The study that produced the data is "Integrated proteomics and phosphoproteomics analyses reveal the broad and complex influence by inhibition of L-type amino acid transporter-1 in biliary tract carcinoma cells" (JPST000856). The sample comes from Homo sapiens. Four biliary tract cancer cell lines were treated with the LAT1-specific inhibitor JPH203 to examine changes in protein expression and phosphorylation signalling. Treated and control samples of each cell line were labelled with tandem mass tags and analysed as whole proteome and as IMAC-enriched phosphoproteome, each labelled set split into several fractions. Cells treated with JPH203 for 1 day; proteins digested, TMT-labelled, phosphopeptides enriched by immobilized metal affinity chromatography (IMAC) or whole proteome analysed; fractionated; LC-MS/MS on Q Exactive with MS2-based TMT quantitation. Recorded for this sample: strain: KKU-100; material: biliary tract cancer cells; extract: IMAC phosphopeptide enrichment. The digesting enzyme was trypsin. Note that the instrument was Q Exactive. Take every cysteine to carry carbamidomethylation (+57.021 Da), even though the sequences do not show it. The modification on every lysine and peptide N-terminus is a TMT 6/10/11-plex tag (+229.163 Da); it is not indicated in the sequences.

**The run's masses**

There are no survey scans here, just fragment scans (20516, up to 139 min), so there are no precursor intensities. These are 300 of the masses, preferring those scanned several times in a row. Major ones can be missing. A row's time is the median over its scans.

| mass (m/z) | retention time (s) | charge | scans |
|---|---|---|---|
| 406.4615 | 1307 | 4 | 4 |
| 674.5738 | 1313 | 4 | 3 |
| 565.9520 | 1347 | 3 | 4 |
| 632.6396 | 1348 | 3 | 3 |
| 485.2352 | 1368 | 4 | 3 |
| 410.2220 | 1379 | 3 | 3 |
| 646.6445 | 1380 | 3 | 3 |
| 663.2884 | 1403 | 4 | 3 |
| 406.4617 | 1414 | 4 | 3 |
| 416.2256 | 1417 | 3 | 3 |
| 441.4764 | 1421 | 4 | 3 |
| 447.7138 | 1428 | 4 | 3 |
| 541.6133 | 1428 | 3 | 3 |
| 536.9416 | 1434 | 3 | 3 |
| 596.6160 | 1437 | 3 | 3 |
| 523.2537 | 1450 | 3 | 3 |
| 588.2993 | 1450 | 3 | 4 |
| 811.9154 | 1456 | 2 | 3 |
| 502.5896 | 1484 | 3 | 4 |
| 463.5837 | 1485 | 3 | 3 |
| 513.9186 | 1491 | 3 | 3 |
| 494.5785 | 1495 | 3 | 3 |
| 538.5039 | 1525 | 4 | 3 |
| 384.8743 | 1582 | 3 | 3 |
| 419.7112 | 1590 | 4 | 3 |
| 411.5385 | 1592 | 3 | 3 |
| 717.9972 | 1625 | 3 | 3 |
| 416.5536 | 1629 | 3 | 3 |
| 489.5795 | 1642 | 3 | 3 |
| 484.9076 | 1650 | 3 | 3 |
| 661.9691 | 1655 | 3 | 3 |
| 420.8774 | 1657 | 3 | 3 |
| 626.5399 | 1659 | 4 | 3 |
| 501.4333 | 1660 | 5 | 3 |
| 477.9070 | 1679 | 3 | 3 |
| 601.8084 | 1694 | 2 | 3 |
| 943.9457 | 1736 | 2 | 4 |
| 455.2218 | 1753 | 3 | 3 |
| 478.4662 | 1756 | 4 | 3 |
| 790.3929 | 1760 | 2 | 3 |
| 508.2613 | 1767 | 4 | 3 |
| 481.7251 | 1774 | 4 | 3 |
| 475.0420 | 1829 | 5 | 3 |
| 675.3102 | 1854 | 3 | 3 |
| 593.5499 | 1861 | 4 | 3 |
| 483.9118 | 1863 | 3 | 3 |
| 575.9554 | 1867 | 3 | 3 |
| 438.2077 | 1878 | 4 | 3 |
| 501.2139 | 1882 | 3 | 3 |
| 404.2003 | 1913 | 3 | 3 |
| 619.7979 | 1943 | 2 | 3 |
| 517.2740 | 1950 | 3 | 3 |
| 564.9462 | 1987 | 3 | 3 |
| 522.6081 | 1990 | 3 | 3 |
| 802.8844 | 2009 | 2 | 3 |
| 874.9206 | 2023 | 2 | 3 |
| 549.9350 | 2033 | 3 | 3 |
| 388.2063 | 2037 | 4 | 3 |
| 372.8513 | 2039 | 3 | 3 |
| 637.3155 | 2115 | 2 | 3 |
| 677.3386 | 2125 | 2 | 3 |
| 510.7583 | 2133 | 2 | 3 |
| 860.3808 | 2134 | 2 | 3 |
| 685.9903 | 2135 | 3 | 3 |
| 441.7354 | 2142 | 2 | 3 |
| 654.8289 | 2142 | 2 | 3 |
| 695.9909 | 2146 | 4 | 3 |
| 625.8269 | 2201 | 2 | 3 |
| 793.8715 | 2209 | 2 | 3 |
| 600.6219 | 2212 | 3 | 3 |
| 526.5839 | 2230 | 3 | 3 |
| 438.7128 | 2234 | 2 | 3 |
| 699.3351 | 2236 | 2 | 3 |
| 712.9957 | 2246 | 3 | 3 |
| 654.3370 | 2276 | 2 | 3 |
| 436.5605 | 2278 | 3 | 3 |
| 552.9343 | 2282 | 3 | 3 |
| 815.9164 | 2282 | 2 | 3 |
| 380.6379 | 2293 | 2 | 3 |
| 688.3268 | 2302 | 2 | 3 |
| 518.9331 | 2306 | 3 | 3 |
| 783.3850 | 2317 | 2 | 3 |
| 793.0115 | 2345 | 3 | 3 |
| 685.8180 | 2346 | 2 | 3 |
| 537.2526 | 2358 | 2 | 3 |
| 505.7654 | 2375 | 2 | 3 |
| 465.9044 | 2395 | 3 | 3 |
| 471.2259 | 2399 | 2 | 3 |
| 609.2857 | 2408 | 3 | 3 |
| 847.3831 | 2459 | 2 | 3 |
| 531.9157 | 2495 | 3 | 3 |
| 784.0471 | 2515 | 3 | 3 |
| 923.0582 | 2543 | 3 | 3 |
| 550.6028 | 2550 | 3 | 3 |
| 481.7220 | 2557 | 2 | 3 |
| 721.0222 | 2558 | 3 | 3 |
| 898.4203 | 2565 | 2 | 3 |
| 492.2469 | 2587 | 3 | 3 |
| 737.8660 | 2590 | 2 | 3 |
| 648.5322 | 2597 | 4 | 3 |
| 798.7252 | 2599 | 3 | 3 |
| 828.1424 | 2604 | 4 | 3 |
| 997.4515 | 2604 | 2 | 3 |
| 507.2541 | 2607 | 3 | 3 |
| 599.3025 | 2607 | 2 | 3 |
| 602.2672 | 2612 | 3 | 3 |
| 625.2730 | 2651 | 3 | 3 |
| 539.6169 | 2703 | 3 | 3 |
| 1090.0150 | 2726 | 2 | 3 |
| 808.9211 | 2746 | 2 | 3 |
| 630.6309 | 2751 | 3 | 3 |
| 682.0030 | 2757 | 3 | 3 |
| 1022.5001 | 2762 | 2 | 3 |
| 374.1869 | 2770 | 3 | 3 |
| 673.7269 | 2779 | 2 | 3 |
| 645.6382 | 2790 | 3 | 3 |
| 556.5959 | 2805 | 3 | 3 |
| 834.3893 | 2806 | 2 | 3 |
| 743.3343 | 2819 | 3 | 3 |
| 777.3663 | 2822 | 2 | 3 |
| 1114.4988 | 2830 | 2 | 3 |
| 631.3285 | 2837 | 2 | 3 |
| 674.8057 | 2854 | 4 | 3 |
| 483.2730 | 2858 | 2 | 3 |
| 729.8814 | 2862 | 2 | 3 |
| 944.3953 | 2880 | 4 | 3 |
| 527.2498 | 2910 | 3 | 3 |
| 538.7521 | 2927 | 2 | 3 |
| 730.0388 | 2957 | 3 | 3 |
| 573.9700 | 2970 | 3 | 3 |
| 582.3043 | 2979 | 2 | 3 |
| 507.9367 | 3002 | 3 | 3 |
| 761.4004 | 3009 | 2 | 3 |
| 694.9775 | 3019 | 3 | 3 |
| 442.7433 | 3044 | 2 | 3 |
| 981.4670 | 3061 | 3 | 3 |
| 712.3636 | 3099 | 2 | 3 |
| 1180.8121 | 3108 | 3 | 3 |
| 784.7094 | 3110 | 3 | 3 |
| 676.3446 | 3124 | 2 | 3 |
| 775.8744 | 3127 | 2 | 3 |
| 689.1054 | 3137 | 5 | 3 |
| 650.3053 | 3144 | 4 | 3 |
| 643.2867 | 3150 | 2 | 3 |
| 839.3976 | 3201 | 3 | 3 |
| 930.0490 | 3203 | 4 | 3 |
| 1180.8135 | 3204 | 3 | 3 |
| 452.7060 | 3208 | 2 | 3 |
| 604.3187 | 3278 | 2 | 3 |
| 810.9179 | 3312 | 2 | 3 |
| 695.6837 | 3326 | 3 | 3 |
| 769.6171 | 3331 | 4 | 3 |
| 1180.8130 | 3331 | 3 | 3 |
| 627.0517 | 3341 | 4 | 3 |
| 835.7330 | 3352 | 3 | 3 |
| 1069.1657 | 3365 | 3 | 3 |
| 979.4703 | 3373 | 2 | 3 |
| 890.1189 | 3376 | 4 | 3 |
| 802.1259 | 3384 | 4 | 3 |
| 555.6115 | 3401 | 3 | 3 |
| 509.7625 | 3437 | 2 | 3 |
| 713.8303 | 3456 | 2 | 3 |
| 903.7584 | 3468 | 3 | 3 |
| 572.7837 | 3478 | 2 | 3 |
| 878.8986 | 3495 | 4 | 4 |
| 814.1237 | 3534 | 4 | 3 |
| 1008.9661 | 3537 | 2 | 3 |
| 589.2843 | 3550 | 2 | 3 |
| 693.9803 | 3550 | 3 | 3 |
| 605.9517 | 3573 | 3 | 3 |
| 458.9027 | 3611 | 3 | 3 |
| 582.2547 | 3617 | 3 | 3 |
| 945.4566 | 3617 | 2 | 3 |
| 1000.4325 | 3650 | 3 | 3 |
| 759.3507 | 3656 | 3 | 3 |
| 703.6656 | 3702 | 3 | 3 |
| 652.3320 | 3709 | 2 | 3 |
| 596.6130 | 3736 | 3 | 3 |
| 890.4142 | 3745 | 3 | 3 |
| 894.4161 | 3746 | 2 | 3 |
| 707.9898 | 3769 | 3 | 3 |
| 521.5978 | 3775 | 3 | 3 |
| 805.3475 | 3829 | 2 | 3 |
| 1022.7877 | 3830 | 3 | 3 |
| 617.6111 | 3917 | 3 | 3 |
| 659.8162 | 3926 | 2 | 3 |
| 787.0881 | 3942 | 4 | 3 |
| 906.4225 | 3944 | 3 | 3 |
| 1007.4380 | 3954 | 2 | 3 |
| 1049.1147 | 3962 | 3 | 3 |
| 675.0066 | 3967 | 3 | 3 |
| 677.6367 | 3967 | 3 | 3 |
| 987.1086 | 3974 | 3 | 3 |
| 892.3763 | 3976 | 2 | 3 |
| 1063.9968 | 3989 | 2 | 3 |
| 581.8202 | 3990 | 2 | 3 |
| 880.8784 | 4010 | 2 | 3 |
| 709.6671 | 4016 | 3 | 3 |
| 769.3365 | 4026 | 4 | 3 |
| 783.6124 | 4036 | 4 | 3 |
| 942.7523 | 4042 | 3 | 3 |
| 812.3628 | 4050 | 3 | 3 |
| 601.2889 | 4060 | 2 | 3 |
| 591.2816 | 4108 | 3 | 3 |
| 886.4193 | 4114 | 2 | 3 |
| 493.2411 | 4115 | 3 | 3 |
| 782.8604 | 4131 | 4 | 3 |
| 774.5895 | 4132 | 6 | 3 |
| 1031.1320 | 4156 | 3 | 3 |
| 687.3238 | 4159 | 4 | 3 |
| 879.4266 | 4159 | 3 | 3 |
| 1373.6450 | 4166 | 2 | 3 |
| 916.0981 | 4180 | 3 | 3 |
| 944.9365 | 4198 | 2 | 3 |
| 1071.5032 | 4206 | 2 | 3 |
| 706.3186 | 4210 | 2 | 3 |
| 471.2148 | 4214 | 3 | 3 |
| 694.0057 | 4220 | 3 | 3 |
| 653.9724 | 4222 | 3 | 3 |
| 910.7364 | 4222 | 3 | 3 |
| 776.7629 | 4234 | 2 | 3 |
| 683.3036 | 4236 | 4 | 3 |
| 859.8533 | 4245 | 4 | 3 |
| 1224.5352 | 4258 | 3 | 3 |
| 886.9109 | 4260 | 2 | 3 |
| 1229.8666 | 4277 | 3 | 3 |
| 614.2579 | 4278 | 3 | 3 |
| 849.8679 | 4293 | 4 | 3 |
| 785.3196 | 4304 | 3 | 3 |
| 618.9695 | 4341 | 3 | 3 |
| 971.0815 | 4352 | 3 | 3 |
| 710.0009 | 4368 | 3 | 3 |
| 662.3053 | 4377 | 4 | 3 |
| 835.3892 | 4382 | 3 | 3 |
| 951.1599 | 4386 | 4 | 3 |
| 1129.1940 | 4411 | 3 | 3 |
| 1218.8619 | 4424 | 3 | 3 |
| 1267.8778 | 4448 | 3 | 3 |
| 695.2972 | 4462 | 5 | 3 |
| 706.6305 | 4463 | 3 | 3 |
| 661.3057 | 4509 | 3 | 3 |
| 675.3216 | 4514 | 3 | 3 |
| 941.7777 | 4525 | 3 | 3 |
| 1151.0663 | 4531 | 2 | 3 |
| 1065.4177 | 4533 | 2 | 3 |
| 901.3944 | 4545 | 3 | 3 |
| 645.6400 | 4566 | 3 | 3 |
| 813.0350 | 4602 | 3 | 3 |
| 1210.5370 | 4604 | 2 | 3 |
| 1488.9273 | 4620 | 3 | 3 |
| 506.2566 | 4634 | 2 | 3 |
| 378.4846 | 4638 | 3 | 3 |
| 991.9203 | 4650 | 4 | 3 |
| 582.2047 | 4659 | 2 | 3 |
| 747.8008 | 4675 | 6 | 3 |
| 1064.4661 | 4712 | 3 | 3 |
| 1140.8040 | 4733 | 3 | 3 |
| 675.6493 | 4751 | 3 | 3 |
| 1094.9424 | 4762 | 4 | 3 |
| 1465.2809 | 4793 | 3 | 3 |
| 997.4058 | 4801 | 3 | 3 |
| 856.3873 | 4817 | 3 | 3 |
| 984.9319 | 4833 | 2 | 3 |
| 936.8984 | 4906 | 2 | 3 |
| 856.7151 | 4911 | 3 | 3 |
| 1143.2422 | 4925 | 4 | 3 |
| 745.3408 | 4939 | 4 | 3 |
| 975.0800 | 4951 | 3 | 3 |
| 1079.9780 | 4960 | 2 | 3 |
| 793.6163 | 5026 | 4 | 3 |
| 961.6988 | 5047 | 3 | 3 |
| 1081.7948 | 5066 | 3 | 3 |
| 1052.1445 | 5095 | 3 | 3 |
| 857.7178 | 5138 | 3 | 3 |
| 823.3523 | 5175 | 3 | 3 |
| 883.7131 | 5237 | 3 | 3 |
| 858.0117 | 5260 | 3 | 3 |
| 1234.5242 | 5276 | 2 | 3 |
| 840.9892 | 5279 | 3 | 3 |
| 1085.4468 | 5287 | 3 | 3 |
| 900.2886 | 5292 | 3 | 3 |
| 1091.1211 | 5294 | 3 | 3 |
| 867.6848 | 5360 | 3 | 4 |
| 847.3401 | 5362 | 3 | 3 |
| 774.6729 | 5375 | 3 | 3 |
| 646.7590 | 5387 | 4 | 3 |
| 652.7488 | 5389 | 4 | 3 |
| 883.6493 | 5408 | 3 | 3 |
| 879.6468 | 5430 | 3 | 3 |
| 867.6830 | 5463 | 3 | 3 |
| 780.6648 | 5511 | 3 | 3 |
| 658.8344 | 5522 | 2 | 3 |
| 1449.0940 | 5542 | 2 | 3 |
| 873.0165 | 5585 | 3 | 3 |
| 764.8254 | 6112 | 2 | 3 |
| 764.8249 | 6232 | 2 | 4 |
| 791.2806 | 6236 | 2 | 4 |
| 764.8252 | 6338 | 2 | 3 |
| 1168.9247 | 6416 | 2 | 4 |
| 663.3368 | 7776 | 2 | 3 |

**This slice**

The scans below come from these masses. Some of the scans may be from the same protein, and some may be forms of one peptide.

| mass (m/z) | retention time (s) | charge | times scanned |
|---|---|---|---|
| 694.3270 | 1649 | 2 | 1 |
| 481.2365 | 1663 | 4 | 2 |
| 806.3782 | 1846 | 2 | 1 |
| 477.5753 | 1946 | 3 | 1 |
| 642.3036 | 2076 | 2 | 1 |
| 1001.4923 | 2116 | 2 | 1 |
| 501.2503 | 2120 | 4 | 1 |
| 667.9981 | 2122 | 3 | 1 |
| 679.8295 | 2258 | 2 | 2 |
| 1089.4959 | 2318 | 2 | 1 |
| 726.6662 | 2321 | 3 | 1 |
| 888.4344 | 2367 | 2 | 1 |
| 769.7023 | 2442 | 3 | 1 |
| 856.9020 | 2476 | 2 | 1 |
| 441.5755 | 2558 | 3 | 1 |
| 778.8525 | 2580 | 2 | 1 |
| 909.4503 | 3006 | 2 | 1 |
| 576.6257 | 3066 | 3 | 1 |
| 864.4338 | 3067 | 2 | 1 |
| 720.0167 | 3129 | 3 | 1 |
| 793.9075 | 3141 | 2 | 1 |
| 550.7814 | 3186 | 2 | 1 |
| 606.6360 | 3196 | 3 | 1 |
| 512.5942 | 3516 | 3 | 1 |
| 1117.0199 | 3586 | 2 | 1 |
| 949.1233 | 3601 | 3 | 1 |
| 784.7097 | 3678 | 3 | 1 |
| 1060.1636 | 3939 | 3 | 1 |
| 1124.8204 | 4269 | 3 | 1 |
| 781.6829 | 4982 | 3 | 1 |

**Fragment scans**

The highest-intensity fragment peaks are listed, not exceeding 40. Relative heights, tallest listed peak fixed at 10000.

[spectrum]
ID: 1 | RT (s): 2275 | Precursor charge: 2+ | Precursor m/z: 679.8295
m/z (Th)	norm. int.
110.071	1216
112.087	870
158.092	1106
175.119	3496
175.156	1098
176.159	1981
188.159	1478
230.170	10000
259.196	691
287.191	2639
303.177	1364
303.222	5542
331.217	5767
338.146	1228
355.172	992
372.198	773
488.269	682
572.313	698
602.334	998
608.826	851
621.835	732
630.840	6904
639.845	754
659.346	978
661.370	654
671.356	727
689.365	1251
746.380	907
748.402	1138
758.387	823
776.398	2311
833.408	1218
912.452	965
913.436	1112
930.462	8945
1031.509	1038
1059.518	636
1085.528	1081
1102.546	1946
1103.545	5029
Ions assigned:
- 175.119: y1 +R
- 303.177: y2 +Q
- 331.217: b1 +T
- 602.334: b4 +PSS
- 689.365: b5 +S
- 776.398: b6 +S
- 158.092: y1-NH3
- 372.198: y3-H3PO4
- 572.313: y5-H3PO4
- 659.346: y6-H3PO4
- 746.380: y7-H3PO4
- 833.408: y8-H3PO4
- 930.462: y9-H3PO4
- 671.356: b5-H2O
- 758.387: b6-H2O
- 303.222: a1
- 661.370: a5
- 748.402: a6
- 630.840: p-H3PO4++
- 112.087: imm R-NH3
- 230.170: tag ion
Proposed sequence: TPSSSSLS[Phospho]QR
Probability correct: 99%
Protein: Rac GTPase-activating protein 1 (RACGAP1, Q9H0H5)

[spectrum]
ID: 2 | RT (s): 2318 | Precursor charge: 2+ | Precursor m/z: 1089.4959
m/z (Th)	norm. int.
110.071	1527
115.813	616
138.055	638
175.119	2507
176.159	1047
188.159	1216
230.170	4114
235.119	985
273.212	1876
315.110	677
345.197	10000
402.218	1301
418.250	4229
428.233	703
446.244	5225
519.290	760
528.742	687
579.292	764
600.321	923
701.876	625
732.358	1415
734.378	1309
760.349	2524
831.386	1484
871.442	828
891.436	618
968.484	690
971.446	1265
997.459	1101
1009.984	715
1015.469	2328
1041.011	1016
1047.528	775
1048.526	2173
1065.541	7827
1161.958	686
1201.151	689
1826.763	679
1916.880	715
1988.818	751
Ions assigned:
- 175.119: y1 +R
- 519.290: y5
- 734.378: y7 +SQ
- 871.442: y8 +H
- 968.484: y9 +P
- 1065.541: y10 +P
- 345.197: b1 +D
- 446.244: b2 +T
- 600.321: b4 +PG
- 760.349: b5 +C
- 831.386: b6 +A
- 1047.528: y10-H2O
- 428.233: b2-H2O
- 1015.469: b8-H3PO4
- 418.250: a2
- 732.358: a5
- 235.119: internal PH
- 315.110: internal PGC
- 110.071: imm H
- 230.170: tag ion
Proposed sequence: DTPGCATT[Phospho]PPHSQASSVR
Probability correct: 95%
Competing matches: DTPGCAT[Phospho]TPPHSQASSVR 5%
Same sequence; the site is what is uncertain.
Protein: TATA box-binding protein-associated factor RNA polymerase I subunit C (TAF1C, Q15572)

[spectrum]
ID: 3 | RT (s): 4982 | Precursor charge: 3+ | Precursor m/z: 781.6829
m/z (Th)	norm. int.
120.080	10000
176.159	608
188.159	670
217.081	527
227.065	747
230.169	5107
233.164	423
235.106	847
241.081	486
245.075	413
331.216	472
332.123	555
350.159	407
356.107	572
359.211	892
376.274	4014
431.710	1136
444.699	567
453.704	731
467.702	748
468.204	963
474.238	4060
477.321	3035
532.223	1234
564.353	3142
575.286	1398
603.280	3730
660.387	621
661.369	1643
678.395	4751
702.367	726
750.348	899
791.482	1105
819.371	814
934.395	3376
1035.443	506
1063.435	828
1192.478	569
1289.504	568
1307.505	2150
Ions assigned:
- 376.274: y1 +K
- 477.321: y2 +T
- 564.353: y3 +S
- 678.395: y4 +N
- 791.482: y5 +L
- 359.211: b1 +E
- 474.238: b2 +D
- 603.280: b3 +E
- 750.348: b4 +F
- 660.387: y4-H2O
- 661.369: y4-NH3
- 819.371: b5-H3PO4
- 934.395: b6-H3PO4
- 1063.435: b7-H3PO4
- 1192.478: b8-H3PO4
- 1307.505: b9-H3PO4
- 331.216: a1
- 575.286: a3
- 217.081: internal DE-CO
- 227.065: internal DE-H2O
- 245.075: internal DE
- 120.080: imm F
- 230.169: tag ion
Proposed sequence: EDEFS[Phospho]DEEDFLNSTK
Probability correct: 99%
Protein: Deoxynucleotidyltransferase terminal-interacting protein 2 (DNTTIP2, Q5QJE6)

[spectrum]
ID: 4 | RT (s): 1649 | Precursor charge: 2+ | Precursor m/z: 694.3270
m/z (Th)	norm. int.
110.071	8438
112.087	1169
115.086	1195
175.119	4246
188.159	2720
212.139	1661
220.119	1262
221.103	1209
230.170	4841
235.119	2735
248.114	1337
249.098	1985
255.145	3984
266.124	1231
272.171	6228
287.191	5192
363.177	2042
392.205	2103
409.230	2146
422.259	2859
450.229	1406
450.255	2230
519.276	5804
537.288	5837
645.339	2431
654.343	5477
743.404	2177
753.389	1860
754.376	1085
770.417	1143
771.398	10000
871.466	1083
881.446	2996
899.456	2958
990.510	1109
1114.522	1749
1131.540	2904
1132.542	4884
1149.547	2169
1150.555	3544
Ions assigned:
- 175.119: y1 +R
- 272.171: y2 +P
- 409.230: y3 +H
- 537.288: y4 +Q
- 771.398: y6 +PH
- 287.191: b1 +G
- 450.255: b2 +Y
- 255.145: y2-NH3
- 392.205: y3-NH3
- 754.376: y6-NH3
- 519.276: b3-H3PO4
- 753.389: b5-H3PO4
- 881.446: b6-H3PO4
- 422.259: a2
- 645.339: p-H3PO4++
- 235.119: internal PH
- 266.124: internal HQ
- 363.177: internal PHQ
- 110.071: imm H
- 112.087: imm R-NH3
- 230.170: tag ion
Proposed sequence: GYS[Phospho]PHQHPR
Probability correct: 99%
Protein: Protein Shroom2 (SHROOM2, Q13796)

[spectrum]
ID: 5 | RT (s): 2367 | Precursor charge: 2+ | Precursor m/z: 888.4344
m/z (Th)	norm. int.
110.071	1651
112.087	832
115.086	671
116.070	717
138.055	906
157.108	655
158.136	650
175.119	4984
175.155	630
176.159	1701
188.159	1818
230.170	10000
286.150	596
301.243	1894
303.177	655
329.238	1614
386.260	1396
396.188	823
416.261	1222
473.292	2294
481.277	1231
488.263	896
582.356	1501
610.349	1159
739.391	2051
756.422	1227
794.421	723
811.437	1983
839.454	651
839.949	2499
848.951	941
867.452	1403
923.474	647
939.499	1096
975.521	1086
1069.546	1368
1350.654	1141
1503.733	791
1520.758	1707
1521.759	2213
Ions assigned:
- 175.119: y1 +R
- 303.177: y2 +Q
- 416.261: y3 +L
- 329.238: b1 +V
- 386.260: b2 +G
- 473.292: b3 +S
- 610.349: b4 +H
- 739.391: b5 +E
- 867.452: b6 +Q
- 157.108: y1-H2O
- 286.150: y2-NH3
- 811.437: y8-H3PO4
- 939.499: y9-H3PO4
- 301.243: a1
- 582.356: a4
- 839.454: a6
- 110.071: imm H
- 112.087: imm R-NH3
- 230.170: tag ion
Proposed sequence: VGSHEQPS[Phospho]GATLQR
Probability correct: 60%
Competing matches: VGSHEQPSGAT[Phospho]LQR 40%
Same sequence; the site is what is uncertain.
Protein: Protein MTSS 2 (MTSS2, Q765P7)

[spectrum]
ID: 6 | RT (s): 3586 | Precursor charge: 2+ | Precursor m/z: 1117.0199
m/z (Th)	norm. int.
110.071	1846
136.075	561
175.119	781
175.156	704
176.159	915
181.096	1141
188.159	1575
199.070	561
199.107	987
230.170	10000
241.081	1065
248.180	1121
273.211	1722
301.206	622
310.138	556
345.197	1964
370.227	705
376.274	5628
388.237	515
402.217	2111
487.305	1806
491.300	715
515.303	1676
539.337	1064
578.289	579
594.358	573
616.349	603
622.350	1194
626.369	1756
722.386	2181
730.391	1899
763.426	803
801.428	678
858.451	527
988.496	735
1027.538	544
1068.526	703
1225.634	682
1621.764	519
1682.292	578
Ions assigned:
- 376.274: y1 +K
- 491.300: y2 +D
- 722.386: y5 +SGS
- 345.197: b1 +D
- 402.217: b2 +G
- 515.303: b3 +L
- 616.349: b4 +T
- 730.391: b5 +N
- 801.428: b6 +A
- 858.451: b7 +G
- 487.305: a3
- 230.170: tag ion
Proposed sequence: DGLTNAGELES[Phospho]DSGSDK
Probability correct: 98%
Protein: Polycomb complex protein BMI-1 (BMI1, P35226)

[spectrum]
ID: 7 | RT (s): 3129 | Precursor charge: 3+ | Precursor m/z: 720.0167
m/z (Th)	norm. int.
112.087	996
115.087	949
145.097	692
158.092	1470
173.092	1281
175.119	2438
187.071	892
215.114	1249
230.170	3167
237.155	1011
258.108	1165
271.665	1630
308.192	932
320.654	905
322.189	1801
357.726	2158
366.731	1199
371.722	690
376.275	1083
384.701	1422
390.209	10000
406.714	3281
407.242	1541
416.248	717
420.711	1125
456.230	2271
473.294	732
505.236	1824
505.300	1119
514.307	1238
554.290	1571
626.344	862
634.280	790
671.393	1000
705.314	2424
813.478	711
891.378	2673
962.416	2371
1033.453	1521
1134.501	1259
Ions assigned:
- 175.119: y1 +R
- 390.209: y4 +GTG
- 505.236: y5 +D
- 634.280: y6 +E
- 705.314: y7 +A
- 891.378: y9 +GE
- 962.416: y10 +A
- 1033.453: y11 +A
- 1134.501: y12 +T
- 237.155: b2++ +SR
- 320.654: b3++ +S[Phospho]
- 420.711: b5++ +TV
- 456.230: b6++ +A
- 158.092: y1-NH3
- 215.114: y2-NH3
- 271.665: b3-H3PO4++
- 322.189: b4-H3PO4++
- 371.722: b5-H3PO4++
- 813.478: b6-H3PO4
- 407.242: b6-H3PO4++
- 514.307: b8-H3PO4++
- 554.290: b8-H2O++
- 145.097: internal TA-CO
- 173.092: internal TA
- 187.071: internal GE
- 258.108: internal AGE
- 112.087: imm R-NH3
- 230.170: tag ion
Proposed sequence: SRS[Phospho]TVALTAAGEAEDGTGR
Probability correct: 90%
Protein: Protein Shroom2 (SHROOM2, Q13796)

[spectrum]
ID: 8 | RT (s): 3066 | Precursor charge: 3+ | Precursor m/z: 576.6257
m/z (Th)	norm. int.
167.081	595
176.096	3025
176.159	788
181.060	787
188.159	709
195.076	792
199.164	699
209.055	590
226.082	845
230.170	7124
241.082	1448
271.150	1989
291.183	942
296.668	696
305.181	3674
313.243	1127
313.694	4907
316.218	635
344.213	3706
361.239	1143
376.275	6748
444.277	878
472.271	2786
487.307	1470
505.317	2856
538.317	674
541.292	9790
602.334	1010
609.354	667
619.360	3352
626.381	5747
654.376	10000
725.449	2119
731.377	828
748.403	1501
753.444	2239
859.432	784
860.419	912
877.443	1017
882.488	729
Ions assigned:
- 376.275: y1 +K
- 505.317: y2 +E
- 619.360: y3 +N
- 748.403: y4 +E
- 877.443: y5 +E
- 344.213: b1 +N
- 472.271: b2 +Q
- 487.307: y2-H2O
- 602.334: y3-NH3
- 731.377: y4-NH3
- 859.432: y5-H2O
- 860.419: y5-NH3
- 541.292: b3-H3PO4
- 654.376: b4-H3PO4
- 753.444: b5-H3PO4
- 882.488: b6-H3PO4
- 316.218: a1
- 444.277: a2
- 230.170: tag ion
Proposed sequence: NQS[Phospho]LVEENEK
Probability correct: 99%
Protein: Chromosome-associated kinesin KIF4A (KIF4A, O95239) (or a close relative)

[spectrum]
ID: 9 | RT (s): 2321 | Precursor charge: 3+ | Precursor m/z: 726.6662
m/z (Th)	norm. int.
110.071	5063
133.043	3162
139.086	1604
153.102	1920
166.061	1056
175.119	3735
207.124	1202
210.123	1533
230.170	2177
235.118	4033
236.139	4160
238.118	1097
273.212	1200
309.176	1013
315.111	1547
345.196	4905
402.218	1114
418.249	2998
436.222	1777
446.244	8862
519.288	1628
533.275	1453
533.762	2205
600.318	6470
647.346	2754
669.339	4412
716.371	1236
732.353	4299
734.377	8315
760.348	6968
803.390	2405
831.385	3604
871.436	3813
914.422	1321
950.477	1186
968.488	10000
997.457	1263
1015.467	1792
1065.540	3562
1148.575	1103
The same neutral mass as scan 2, in a different charge state and at about the same time. Shared peaks include that scan's b5, b6, y1, y5, y7, y8, y9 and y10.
Ions assigned:
- 175.119: y1 +R
- 519.288: y5
- 647.346: y6 +Q
- 734.377: y7 +S
- 871.436: y8 +H
- 436.222: y8++
- 968.488: y9 +P
- 1065.540: y10 +P
- 533.275: y10++
- 345.196: b1 +D
- 446.244: b2 +T
- 600.318: b4 +PG
- 760.348: b5 +C
- 831.385: b6 +A
- 716.371: y7-H2O
- 950.477: y9-H2O
- 1148.575: y11-H3PO4
- 914.422: b7-H2O
- 1015.467: b8-H3PO4
- 418.249: a2
- 732.353: a5
- 803.390: a6
- 207.124: internal PH-CO
- 235.118: internal PH
- 315.111: internal PGC
- 110.071: imm H
- 133.043: imm C(cam)
- 230.170: tag ion
Proposed sequence: DTPGCATT[Phospho]PPHSQASSVR
Probability correct: 90%
Competing matches: DTPGCAT[Phospho]TPPHSQASSVR 5%
Same sequence; the site is what is uncertain.
Protein: TATA box-binding protein-associated factor RNA polymerase I subunit C (TAF1C, Q15572)

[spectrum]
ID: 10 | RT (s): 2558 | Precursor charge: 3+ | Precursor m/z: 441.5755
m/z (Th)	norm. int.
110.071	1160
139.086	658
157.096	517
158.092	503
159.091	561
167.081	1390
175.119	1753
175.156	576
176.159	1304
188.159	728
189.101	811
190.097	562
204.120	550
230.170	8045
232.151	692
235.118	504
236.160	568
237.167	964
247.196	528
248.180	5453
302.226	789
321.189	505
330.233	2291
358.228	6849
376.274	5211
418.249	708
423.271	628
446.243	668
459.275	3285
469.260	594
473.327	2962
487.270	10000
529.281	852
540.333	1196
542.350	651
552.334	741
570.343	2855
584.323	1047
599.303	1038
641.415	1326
Ions assigned:
- 376.274: y1 +K
- 473.327: y2 +P
- 237.167: y2++
- 358.228: b1 +Q
- 487.270: b2 +E
- 584.323: b3 +P
- 542.350: y3-H3PO4
- 641.415: y4-H3PO4
- 469.260: b2-H2O
- 330.233: a1
- 459.275: a2
- 230.170: tag ion
Proposed sequence: QEPVS[Phospho]PK
Probability correct: 99%
Protein: Nuclear receptor coactivator 2 (NCOA2, Q15596)

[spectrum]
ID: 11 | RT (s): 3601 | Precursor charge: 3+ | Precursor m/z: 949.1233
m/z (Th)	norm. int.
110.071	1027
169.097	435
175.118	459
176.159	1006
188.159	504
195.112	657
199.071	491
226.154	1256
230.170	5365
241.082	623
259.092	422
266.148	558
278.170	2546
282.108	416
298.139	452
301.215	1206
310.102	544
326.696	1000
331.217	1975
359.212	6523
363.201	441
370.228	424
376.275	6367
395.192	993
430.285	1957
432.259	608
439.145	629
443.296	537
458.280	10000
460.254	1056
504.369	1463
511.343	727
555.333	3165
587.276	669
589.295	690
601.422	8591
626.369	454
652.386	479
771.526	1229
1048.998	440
Ions assigned:
- 175.118: y1 +R
- 359.212: b1 +E
- 458.280: b2 +V
- 555.333: b3 +P
- 652.386: b4 +P
- 331.217: a1
- 430.285: a2
- 230.170: tag ion
Proposed sequence: EVPPPYDM[Oxidation]KAYYGRS[Phospho]VDFR as its M+1 isotope
Probability correct: 20%
Competing matches: EVPPPY[Phospho]DM[Oxidation]KAYYGRSVDFR as its M+1 isotope 20%; EVPPPYDM[Oxidation]KAYY[Phospho]GRSVDFR as its M+1 isotope 10%; EVPPPYDM[Oxidation]KAY[Phospho]YGRSVDFR as its M+1 isotope 10%; anything else 40%
Same sequence; the site is what is uncertain.
Protein: E3 ubiquitin-protein ligase RBBP6 (RBBP6, Q7Z6E9), if the peptide is right

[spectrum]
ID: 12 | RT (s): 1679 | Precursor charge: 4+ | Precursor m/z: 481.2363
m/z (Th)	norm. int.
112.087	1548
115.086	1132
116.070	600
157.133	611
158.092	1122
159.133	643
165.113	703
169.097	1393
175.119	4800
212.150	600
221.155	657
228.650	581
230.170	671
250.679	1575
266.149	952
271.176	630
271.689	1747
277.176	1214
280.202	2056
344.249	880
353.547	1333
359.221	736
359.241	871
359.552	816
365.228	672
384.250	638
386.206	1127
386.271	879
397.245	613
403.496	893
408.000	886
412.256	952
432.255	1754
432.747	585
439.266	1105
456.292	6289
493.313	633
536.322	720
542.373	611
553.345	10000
Ions assigned: none
Proposed sequence: unidentified

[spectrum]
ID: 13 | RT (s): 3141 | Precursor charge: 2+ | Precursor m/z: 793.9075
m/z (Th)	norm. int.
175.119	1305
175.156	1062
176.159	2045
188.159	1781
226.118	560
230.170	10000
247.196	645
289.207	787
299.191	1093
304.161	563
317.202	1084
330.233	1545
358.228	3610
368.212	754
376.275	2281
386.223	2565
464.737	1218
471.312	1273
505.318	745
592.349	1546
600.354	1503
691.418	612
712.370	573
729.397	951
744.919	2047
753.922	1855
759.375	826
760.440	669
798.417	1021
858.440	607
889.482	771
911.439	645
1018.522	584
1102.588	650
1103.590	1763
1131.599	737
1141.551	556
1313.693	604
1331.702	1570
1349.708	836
Ions assigned:
- 376.275: y1 +K
- 505.318: y2 +E
- 592.349: y3 +S
- 691.418: y4 +V
- 358.228: b1 +Q
- 471.312: b2 +L
- 600.354: b3 +E
- 729.397: b4 +E
- 760.440: y5-H3PO4
- 889.482: y6-H3PO4
- 1018.522: y7-H3PO4
- 1131.599: y8-H3PO4
- 712.370: b4-NH3
- 798.417: b5-H3PO4
- 330.233: a1
- 744.919: p-H3PO4++
- 230.170: tag ion
Proposed sequence: QLEES[Phospho]VSEK
Probability correct: 99%
Protein: Chromosome-associated kinesin KIF4A (KIF4A, O95239)

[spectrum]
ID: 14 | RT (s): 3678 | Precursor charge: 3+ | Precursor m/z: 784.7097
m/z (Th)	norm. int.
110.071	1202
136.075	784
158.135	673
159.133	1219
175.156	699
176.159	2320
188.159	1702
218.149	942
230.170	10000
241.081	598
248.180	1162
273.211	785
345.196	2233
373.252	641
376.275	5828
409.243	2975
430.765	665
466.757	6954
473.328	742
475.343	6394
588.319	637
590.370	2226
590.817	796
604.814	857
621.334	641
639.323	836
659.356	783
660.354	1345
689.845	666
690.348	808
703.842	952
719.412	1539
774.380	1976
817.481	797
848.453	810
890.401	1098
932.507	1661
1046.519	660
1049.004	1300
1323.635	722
Ions assigned:
- 376.275: y1 +K
- 475.343: y2 +V
- 590.370: y3 +D
- 719.412: y4 +E
- 848.453: y5 +E
- 345.196: b1 +D
- 817.481: b3 +KD
- 409.243: b3++
- 932.507: b4 +D
- 466.757: b4++
- 604.814: b6++ +FE
- 1046.519: y7-H3PO4
- 639.323: b7-H3PO4++
- 703.842: b8-H3PO4++
- 890.401: b11-H3PO4++
- 588.319: internal KDD
- 230.170: tag ion
Proposed sequence: DKDDFES[Phospho]EEEDVK
Probability correct: 99%
Protein: E3 ubiquitin-protein ligase RBBP6 (RBBP6, Q7Z6E9)

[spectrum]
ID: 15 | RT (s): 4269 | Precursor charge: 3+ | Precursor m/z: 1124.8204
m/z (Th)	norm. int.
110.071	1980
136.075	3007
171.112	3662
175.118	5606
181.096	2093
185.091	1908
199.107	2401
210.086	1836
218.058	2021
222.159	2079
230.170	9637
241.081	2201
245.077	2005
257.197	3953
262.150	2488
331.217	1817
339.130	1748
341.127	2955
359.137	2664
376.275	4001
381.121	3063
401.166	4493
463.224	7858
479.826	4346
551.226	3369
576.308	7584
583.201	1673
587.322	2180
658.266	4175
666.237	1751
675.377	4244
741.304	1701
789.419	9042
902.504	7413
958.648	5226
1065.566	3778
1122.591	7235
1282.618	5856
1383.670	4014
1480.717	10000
Ions assigned: none
Proposed sequence: not identified

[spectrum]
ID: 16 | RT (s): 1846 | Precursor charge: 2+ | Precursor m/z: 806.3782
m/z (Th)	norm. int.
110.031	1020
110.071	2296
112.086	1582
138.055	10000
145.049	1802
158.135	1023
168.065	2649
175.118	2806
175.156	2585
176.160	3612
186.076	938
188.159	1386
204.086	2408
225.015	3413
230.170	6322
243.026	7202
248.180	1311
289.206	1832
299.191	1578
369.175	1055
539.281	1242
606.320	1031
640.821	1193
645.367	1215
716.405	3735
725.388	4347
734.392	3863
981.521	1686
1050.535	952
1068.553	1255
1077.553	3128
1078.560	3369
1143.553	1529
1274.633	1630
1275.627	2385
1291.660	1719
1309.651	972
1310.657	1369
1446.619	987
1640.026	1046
Ions assigned:
- 175.118: y1 +R
- 645.367: y6
- 716.405: y7 +A
- 981.521: y9 +HQ
- 1068.553: y10 +S
- 1050.535: y10-H2O
- 369.175: a1
- 110.071: imm H
- 112.086: imm R-NH3
- 230.170: tag ion
Proposed sequence: S[Phospho]M[Oxidation]SHQAAIASQR
Probability correct: 90%
Protein: Vacuolar protein sorting-associated protein 26B (VPS26B, Q4G0F5)

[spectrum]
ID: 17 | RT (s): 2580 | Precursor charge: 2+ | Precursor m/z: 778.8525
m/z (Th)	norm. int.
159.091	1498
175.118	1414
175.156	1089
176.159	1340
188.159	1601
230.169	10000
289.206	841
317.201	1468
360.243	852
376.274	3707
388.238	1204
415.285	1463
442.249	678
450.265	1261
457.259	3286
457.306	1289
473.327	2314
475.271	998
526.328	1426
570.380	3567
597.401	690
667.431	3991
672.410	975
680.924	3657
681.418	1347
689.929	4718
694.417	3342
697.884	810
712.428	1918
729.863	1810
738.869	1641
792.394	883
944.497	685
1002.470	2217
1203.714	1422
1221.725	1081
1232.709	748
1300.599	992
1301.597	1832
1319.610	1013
Ions assigned:
- 175.118: y1 +R
- 1002.470: y9
- 317.201: b1 +S
- 388.238: b2 +A
- 457.259: b3-H3PO4
- 289.206: a1
- 360.243: a2
- 729.863: p-H3PO4++
- 159.091: imm W
- 230.169: tag ion
Proposed sequence: SAS[Phospho]PSSQGWQGR
Probability correct: 70%
Competing matches: SASPS[Phospho]SQGWQGR 10%; SASPSS[Phospho]QGWQGR 5%
Same sequence; the site is what is uncertain.
Protein: Peroxisome proliferator-activated receptor gamma coactivator-related protein 1 (PPRC1, Q5VV67)

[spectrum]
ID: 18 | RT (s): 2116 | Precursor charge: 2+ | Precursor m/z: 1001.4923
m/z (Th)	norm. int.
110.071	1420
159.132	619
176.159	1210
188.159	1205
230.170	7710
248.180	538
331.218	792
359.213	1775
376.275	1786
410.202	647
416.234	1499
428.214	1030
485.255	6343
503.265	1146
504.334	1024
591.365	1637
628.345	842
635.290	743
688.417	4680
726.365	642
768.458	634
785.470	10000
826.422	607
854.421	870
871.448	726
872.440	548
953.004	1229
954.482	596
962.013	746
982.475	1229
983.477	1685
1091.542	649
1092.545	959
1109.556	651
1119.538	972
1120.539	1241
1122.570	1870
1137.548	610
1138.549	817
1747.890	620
Ions assigned:
- 376.275: y1 +K
- 504.334: y2 +Q
- 591.365: y3 +S
- 688.417: y4 +P
- 785.470: y5 +P
- 359.213: b1 +E
- 416.234: b2 +G
- 503.265: b3 +S
- 485.255: b3-H2O
- 726.365: b6-H3PO4
- 854.421: b7-H3PO4
- 982.475: b8-H3PO4
- 1119.538: b9-H3PO4
- 331.218: a1
- 410.202: internal PPSQ
- 110.071: imm H
- 230.170: tag ion
- 1120.539: b9-H3PO4 isotope
Proposed sequence: EGSPGS[Phospho]QQHPPSQK
Probability correct: 65%
Competing matches: EGS[Phospho]PGSQQHPPSQK 35%
Same sequence; the site is what is uncertain.
Protein: Protein Shroom2 (SHROOM2, Q13796)

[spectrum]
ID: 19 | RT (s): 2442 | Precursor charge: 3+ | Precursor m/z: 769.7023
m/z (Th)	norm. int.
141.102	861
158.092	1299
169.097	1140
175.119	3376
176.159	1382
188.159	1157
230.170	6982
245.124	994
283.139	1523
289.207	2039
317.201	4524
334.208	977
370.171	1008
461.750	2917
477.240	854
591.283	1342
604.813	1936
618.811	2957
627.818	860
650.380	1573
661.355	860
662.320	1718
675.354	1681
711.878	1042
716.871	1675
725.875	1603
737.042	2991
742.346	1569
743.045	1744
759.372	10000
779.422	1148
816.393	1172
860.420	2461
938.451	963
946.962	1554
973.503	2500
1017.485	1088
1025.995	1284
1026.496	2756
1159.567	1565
Ions assigned:
- 175.119: y1 +R
- 477.240: y4 +SQS
- 591.283: y5 +N
- 662.320: y6 +A
- 759.372: y7 +P
- 860.420: y8 +T
- 973.503: y9 +L
- 1159.567: y11 +GE
- 317.201: b1 +S
- 334.208: b4++ +PPR
- 158.092: y1-NH3
- 245.124: y2-NH3
- 742.346: y7-NH3
- 946.962: y18-H3PO4++
- 650.380: b4-NH3
- 779.422: b5-NH3
- 461.750: b7-H3PO4++
- 618.811: b10-H3PO4++
- 675.354: b11-H3PO4++
- 725.875: b12-H3PO4++
- 289.207: a1
- 737.042: p-H3PO4+++
- 141.102: internal PA-CO
- 169.097: internal PA
- 283.139: internal PAN
- 370.171: internal PANS
- 230.170: tag ion
Proposed sequence: SPPREGS[Phospho]QGELTPANSQSR
Probability correct: 99%
Protein: COP9 signalosome complex subunit 1 (GPS1, Q13098)

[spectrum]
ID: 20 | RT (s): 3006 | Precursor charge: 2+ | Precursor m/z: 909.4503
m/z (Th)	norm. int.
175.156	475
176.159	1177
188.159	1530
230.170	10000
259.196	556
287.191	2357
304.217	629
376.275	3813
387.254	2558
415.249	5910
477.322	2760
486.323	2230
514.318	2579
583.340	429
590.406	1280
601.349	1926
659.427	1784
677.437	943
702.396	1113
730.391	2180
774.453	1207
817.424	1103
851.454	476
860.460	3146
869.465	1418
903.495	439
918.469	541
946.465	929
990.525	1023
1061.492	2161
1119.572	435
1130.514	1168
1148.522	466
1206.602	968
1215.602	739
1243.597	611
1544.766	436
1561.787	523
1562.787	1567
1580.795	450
Ions assigned:
- 376.275: y1 +K
- 477.322: y2 +T
- 590.406: y3 +I
- 287.191: b1 +G
- 415.249: b2 +Q
- 514.318: b3 +V
- 601.349: b4 +S
- 730.391: b5 +E
- 817.424: b6 +S
- 946.465: b7 +E
- 1061.492: b8 +D
- 659.427: y4-H3PO4
- 774.453: y5-H3PO4
- 903.495: y6-H3PO4
- 990.525: y7-H3PO4
- 1119.572: y8-H3PO4
- 1206.602: y9-H3PO4
- 583.340: b4-H2O
- 1130.514: b9-H3PO4
- 1243.597: b10-H3PO4
- 259.196: a1
- 387.254: a2
- 486.323: a3
- 702.396: a5
- 918.469: a7
- 860.460: p-H3PO4++
- 230.170: tag ion
Proposed sequence: GQVSESEDS[Phospho]ITK
Probability correct: 99%
Protein: Chromosome-associated kinesin KIF4A (KIF4A, O95239)

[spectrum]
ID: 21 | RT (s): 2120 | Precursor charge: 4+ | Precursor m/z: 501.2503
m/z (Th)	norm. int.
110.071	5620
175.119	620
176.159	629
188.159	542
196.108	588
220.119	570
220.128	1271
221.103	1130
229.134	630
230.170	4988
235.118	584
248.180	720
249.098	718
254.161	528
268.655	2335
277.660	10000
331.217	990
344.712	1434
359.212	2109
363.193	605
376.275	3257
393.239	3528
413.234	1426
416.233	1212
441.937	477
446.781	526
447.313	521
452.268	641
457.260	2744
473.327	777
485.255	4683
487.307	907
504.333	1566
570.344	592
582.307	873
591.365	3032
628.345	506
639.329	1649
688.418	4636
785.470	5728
Ions assigned:
- 376.275: y1 +K
- 504.333: y2 +Q
- 591.365: y3 +S
- 688.418: y4 +P
- 344.712: y4++
- 785.470: y5 +P
- 393.239: y5++
- 359.212: b1 +E
- 416.233: b2 +G
- 487.307: y2-NH3
- 485.255: b3-H3PO4
- 582.307: b4-H3PO4
- 639.329: b5-H3PO4
- 331.217: a1
- 235.118: internal HP
- 110.071: imm H
- 230.170: tag ion
Proposed sequence: EGS[Phospho]PGSQQHPPSQK
Probability correct: 98%
Protein: Protein Shroom2 (SHROOM2, Q13796)

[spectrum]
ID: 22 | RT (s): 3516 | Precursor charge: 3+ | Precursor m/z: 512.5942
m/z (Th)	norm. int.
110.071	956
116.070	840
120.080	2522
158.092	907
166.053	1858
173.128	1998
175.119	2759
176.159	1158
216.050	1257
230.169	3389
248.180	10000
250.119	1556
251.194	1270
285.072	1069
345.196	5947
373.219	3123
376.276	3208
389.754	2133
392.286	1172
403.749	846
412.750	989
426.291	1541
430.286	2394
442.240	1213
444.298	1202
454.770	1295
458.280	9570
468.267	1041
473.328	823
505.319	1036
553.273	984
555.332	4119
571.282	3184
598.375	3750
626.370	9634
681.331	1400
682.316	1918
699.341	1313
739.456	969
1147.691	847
Ions assigned:
- 175.119: y1 +R
- 373.219: y3 +PT
- 345.196: b1 +D
- 458.280: b2 +L
- 555.332: b3 +P
- 626.370: b4 +A
- 739.456: b5 +I
- 158.092: y1-NH3
- 442.240: y4-H3PO4
- 571.282: y5-H3PO4
- 699.341: y6-H3PO4
- 430.286: a2
- 598.375: a4
- 230.169: tag ion
Proposed sequence: DLPAIQES[Phospho]PTR
Probability correct: 98%
Protein: Regulator of G-protein signaling 3 (RGS3, P49796)

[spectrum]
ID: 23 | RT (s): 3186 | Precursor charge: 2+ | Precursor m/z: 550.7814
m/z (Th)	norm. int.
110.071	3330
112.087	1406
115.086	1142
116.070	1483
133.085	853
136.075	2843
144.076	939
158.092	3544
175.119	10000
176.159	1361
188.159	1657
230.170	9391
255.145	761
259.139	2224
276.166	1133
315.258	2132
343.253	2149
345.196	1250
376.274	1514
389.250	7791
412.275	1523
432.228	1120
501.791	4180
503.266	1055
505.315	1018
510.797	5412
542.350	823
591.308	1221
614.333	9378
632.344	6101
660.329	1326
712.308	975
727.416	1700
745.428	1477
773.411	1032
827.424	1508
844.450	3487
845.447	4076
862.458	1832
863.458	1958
Ions assigned:
- 175.119: y1 +R
- 276.166: y2 +T
- 389.250: y3 +L
- 591.308: y5 +SD
- 343.253: b1 +L
- 712.308: b4 +S[Phospho]SD
- 158.092: y1-NH3
- 259.139: y2-NH3
- 660.329: y6-H3PO4
- 412.275: b2-H3PO4
- 614.333: b4-H3PO4
- 727.416: b5-H3PO4
- 315.258: a1
- 501.791: p-H3PO4++
- 112.087: imm R-NH3
- 230.170: tag ion
Proposed sequence: LS[Phospho]SDLTR
Probability correct: 98%
Protein: E3 ubiquitin-protein ligase RBBP6 (RBBP6, Q7Z6E9) (or a close relative)

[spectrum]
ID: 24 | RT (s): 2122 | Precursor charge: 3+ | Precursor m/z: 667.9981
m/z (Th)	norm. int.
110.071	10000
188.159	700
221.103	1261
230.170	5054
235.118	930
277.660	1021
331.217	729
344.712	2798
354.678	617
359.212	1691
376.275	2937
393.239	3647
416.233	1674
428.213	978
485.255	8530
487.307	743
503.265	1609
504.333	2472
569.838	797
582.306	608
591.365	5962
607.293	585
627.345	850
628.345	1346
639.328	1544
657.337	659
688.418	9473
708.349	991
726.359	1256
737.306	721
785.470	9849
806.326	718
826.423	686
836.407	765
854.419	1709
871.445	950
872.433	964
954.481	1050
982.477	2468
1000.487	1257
Same neutral mass as scan 21, in a different charge state and at about the same time. Recurring here: that scan's b2, y1, y2, y3, y4, y4++, y5 and y5++.
Ions assigned:
- 376.275: y1 +K
- 504.333: y2 +Q
- 591.365: y3 +S
- 688.418: y4 +P
- 344.712: y4++
- 785.470: y5 +P
- 393.239: y5++
- 359.212: b1 +E
- 416.233: b2 +G
- 737.306: b5 +S[Phospho]PG
- 487.307: y2-NH3
- 485.255: b3-H3PO4
- 582.306: b4-H3PO4
- 639.328: b5-H3PO4
- 726.359: b6-H3PO4
- 806.326: b6-H2O
- 854.419: b7-H3PO4
- 982.477: b8-H3PO4
- 331.217: a1
- 235.118: internal HP
- 110.071: imm H
- 230.170: tag ion
Proposed sequence: EGS[Phospho]PGSQQHPPSQK
Probability correct: 50%
Competing matches: EGSPGS[Phospho]QQHPPSQK 45%
Same sequence; the site is what is uncertain.
Protein: Protein Shroom2 (SHROOM2, Q13796)

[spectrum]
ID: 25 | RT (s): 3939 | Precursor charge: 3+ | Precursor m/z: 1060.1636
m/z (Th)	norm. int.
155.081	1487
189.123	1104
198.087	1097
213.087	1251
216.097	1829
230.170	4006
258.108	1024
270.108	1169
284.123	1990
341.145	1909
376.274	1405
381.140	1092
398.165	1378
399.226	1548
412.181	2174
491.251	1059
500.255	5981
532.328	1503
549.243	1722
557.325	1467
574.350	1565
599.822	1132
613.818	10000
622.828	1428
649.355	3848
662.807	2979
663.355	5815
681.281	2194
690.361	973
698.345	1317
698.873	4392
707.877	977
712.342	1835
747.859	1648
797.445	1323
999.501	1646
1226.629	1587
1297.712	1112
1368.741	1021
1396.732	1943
Ions assigned:
- 189.123: y2 +VA
- 574.350: b3 +STR
- 549.243: b8++
- 662.807: b10++ +IN
- 712.342: b11++ +V
- 747.859: b12++ +A
- 557.325: b3-NH3
- 797.445: b6-H3PO4
- 399.226: b6-H3PO4++
- 999.501: b8-H3PO4
- 500.255: b8-H3PO4++
- 1226.629: b10-H3PO4
- 613.818: b10-H3PO4++
- 663.355: b11-H3PO4++
- 1396.732: b12-H3PO4
- 698.873: b12-H3PO4++
- 155.081: internal PG
- 198.087: internal TN-H2O
- 213.087: internal PD
- 216.097: internal TN
- 258.108: internal EQ
- 270.108: internal GPD
- 284.123: internal PGE
- 341.145: internal PDQ
- 398.165: internal QGPD
- 412.181: internal PGEQ
- 230.170: tag ion
Proposed sequence: STRPGS[Phospho]SDINVAPGEQGPDQEETNTLVA
Probability correct: 80%
Competing matches: STRPGSS[Phospho]DINVAPGEQGPDQEETNTLVA 5%; anything else 15%
Same sequence; the site is what is uncertain.
Protein: Proton-coupled zinc antiporter SLC30A1 (SLC30A1, Q9Y6M5)

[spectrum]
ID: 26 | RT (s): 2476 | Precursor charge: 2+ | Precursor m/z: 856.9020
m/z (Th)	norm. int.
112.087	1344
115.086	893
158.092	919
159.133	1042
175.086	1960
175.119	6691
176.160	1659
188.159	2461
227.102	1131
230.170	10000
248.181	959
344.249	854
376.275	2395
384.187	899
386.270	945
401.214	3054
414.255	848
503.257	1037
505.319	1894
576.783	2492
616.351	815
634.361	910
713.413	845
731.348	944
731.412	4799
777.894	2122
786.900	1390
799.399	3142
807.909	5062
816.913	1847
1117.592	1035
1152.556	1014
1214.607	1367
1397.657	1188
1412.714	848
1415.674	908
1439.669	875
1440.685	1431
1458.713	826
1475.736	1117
Ions assigned:
- 175.119: y1 +R
- 401.214: y3 +PE
- 414.255: b2 +PS
- 158.092: y1-NH3
- 384.187: y3-NH3
- 731.348: y6-H3PO4
- 1214.607: b9-H3PO4
- 1440.685: b11-H3PO4
- 807.909: p-H3PO4++
- 112.087: imm R-NH3
- 230.170: tag ion
Proposed sequence: PSANRENFS[Phospho]PER
Probability correct: 85%
Competing matches: anything else 15%
Protein: E3 ubiquitin-protein ligase RBBP6 (RBBP6, Q7Z6E9)

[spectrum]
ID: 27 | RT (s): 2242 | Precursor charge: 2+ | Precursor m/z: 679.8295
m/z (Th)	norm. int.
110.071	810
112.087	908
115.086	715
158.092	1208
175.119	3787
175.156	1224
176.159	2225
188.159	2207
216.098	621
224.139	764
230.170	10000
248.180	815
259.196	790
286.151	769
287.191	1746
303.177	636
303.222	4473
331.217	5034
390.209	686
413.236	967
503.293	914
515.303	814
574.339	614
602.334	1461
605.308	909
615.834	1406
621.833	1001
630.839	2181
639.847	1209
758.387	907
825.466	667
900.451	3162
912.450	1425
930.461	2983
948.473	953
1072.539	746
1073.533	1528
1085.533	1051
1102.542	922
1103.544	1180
Same precursor as scan 1. A modification may sit on another residue here, which would move the fragments between the two sites. Shared peaks include scan 1's b1, b4, y1 and y2.
Ions assigned:
- 175.119: y1 +R
- 303.177: y2 +Q
- 390.209: y3 +S
- 503.293: y4 +L
- 331.217: b1 +T
- 515.303: b3 +PS
- 602.334: b4 +S
- 158.092: y1-NH3
- 286.151: y2-NH3
- 930.461: y9-H3PO4
- 758.387: b6-H3PO4
- 303.222: a1
- 574.339: a4
- 630.839: p-H3PO4++
- 112.087: imm R-NH3
- 230.170: tag ion
Proposed sequence: TPSSSS[Phospho]LSQR
Probability correct: 60%
Competing matches: TPSSS[Phospho]SLSQR 35%
Same sequence; the site is what is uncertain.
Protein: Rac GTPase-activating protein 1 (RACGAP1, Q9H0H5)

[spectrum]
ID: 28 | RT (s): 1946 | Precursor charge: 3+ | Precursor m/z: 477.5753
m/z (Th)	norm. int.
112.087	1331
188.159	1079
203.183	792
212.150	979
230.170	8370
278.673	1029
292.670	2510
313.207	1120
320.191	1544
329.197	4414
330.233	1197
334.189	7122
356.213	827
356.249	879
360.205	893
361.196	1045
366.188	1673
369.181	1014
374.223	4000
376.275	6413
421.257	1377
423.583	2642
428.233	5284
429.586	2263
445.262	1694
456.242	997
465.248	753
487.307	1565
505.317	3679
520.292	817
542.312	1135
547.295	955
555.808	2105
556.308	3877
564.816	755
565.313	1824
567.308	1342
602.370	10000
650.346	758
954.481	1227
Ions assigned:
- 376.275: y1 +K
- 505.317: y2 +E
- 602.370: y3 +P
- 487.307: y2-H2O
- 421.257: y5-H3PO4++
- 428.233: b2-CH4SO
- 366.188: b4-H3PO4++
- 456.242: p-CH4SO+++
- 112.087: imm R-NH3
- 230.170: tag ion
Proposed sequence: M[Oxidation]DRT[Phospho]PEK
Probability correct: 99%
Protein: E3 ubiquitin-protein ligase RBBP6 (RBBP6, Q7Z6E9) (or a close relative)

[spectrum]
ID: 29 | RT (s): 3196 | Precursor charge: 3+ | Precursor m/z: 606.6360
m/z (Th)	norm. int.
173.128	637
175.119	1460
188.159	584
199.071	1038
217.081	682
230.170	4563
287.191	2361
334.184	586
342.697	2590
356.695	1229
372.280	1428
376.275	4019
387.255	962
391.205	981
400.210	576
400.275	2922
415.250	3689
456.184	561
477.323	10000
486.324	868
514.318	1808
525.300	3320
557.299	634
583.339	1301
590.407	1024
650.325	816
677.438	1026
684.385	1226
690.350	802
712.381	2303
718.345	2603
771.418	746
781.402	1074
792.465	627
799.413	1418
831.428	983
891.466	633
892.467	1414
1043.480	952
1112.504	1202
Same neutral mass as scan 20, in a different charge state, but 3 min later. A modification may sit on another residue here, which would move the fragments between the two sites. Recurring here: scan 20's b1, b2, b3, y1, y2 and y3.
Ions assigned:
- 376.275: y1 +K
- 477.323: y2 +T
- 590.407: y3 +I
- 677.438: y4 +S
- 792.465: y5 +D
- 287.191: b1 +G
- 415.250: b2 +Q
- 514.318: b3 +V
- 583.339: b4-H3PO4
- 712.381: b5-H3PO4
- 799.413: b6-H3PO4
- 1043.480: b8-H3PO4
- 387.255: a2
- 486.324: a3
- 199.071: internal ES-H2O
- 217.081: internal ES
- 230.170: tag ion
Proposed sequence: GQVS[Phospho]ESEDSITK
Probability correct: 95%
Protein: Chromosome-associated kinesin KIF4A (KIF4A, O95239)

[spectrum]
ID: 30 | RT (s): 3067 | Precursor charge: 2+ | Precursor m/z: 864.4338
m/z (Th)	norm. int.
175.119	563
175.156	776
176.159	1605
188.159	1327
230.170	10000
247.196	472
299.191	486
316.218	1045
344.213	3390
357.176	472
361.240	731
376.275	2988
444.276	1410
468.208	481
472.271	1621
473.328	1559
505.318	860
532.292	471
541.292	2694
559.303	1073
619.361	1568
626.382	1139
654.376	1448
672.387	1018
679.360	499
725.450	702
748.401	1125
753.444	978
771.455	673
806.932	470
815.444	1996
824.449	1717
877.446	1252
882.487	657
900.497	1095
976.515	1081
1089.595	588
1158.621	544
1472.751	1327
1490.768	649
Same neutral mass as scan 8, at another charge and at about the same time. The peaks in common include that scan's b1, b2, y1, y2, y3, y4 and y5.
Ions assigned:
- 376.275: y1 +K
- 505.318: y2 +E
- 619.361: y3 +N
- 748.401: y4 +E
- 877.446: y5 +E
- 976.515: y6 +V
- 1089.595: y7 +L
- 344.213: b1 +N
- 472.271: b2 +Q
- 1158.621: y8-H3PO4
- 541.292: b3-H3PO4
- 654.376: b4-H3PO4
- 753.444: b5-H3PO4
- 882.487: b6-H3PO4
- 316.218: a1
- 444.276: a2
- 815.444: p-H3PO4++
- 230.170: tag ion
Proposed sequence: NQS[Phospho]LVEENEK
Probability correct: 99%
Protein: Chromosome-associated kinesin KIF4A (KIF4A, O95239) (or a close relative)

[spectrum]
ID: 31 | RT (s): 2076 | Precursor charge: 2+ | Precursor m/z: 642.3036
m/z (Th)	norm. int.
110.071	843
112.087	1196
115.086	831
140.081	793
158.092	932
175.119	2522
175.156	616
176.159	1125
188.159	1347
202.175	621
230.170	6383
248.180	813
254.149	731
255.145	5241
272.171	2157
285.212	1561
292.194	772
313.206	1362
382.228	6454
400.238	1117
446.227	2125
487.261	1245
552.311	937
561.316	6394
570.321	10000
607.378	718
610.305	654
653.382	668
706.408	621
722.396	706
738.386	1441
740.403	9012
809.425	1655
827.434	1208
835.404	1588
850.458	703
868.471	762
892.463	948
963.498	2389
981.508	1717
Ions assigned:
- 175.119: y1 +R
- 272.171: y2 +P
- 487.261: y5 +AGS
- 740.403: y8 +PGV
- 158.092: y1-NH3
- 255.145: y2-NH3
- 722.396: y8-H2O
- 809.425: y9-H3PO4
- 446.227: b2-H3PO4
- 827.434: b7-H3PO4
- 610.305: p-CH4SO++
- 254.149: internal PGV
- 112.087: imm R-NH3
- 230.170: tag ion
Proposed sequence: M[Oxidation]S[Phospho]PGVAGSPR
Probability correct: 99%
Protein: Nuclear receptor coactivator 2 (NCOA2, Q15596)

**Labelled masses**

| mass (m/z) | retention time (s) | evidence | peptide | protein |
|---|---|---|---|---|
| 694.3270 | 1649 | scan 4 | GYS[Phospho]PHQHPR | SHROOM2 |
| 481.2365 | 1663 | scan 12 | no label | - |
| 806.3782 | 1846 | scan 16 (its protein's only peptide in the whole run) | S[Phospho]M[Oxidation]SHQAAIASQR | VPS26B (rests on one peptide) |
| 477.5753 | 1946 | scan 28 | M[Oxidation]DRT[Phospho]PEK | RBBP6 (or a close relative) |
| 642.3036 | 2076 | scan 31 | M[Oxidation]S[Phospho]PGVAGSPR | NCOA2 |
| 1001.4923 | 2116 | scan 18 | EGSPGS[Phospho]QQHPPSQK (site uncertain) | SHROOM2 |
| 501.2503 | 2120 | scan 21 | EGS[Phospho]PGSQQHPPSQK | SHROOM2 |
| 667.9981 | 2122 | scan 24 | EGS[Phospho]PGSQQHPPSQK (site uncertain) | SHROOM2 |
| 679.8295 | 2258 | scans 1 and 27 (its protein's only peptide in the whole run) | TPSSSSLS[Phospho]QR | RACGAP1 (rests on one peptide) |
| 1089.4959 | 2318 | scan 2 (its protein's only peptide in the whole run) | DTPGCATT[Phospho]PPHSQASSVR (site uncertain) | TAF1C (rests on one peptide) |
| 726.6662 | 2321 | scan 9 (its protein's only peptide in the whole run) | DTPGCATT[Phospho]PPHSQASSVR (site uncertain) | TAF1C (rests on one peptide) |
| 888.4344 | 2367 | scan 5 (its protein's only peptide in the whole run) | VGSHEQPS[Phospho]GATLQR (site uncertain) | MTSS2 (rests on one peptide) |
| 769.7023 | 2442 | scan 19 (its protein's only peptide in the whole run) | SPPREGS[Phospho]QGELTPANSQSR | GPS1 (rests on one peptide) |
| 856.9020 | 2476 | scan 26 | PSANRENFS[Phospho]PER | RBBP6 |
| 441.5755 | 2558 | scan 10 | QEPVS[Phospho]PK | NCOA2 |
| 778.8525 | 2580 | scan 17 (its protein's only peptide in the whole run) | SAS[Phospho]PSSQGWQGR (site uncertain) | PPRC1 (rests on one peptide) |
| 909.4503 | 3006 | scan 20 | GQVSESEDS[Phospho]ITK | KIF4A |
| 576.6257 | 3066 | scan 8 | NQS[Phospho]LVEENEK | KIF4A (or a close relative) |
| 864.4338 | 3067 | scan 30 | NQS[Phospho]LVEENEK | KIF4A (or a close relative) |
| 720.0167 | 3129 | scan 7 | SRS[Phospho]TVALTAAGEAEDGTGR | SHROOM2 |
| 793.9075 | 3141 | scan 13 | QLEES[Phospho]VSEK | KIF4A |
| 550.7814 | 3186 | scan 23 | LS[Phospho]SDLTR | RBBP6 (or a close relative) |
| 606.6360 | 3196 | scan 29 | GQVS[Phospho]ESEDSITK | KIF4A |
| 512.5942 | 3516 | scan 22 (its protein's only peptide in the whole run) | DLPAIQES[Phospho]PTR | RGS3 (rests on one peptide) |
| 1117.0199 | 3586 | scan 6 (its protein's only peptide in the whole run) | DGLTNAGELES[Phospho]DSGSDK | BMI1 (rests on one peptide) |
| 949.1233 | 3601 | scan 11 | EVPPPYDM[Oxidation]KAYYGRS[Phospho]VDFR as its M+1 isotope (only a guess) | RBBP6, if the peptide is right |
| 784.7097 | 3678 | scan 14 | DKDDFES[Phospho]EEEDVK | RBBP6 |
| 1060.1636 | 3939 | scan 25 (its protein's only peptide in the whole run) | STRPGS[Phospho]SDINVAPGEQGPDQEETNTLVA (site uncertain) | SLC30A1 (rests on one peptide) |
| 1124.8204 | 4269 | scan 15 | no label | - |
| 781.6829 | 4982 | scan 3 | EDEFS[Phospho]DEEDFLNSTK | DNTTIP2 |

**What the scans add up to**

- Scans 4, 7, 18, 21 and 24: 3 peptides of Protein Shroom2 (SHROOM2, Q13796). These scans cover residues 644-662, 777-785 and 972-985 of its 1616 residues.
- Scans 8, 13, 20, 29 and 30: 3 peptides of Chromosome-associated kinesin KIF4A (KIF4A, O95239). These scans cover residues 392-401, 807-818 and 947-955 of its 1232 residues. 1 of the peptides could also come from a close relative.
- Scans 10 and 31: 2 peptides of Nuclear receptor coactivator 2 (NCOA2, Q15596). These scans cover residues 492-501 and 732-738 of its 1464 residues.
- Scans 14, 23, 26 and 28: 4 peptides of E3 ubiquitin-protein ligase RBBP6 (RBBP6, Q7Z6E9). These scans cover residues 853-864, 1191-1197, 1322-1334 and 1624-1630 of its 1792 residues. 2 of the peptides could also come from a close relative. Scan 11 may belong here too.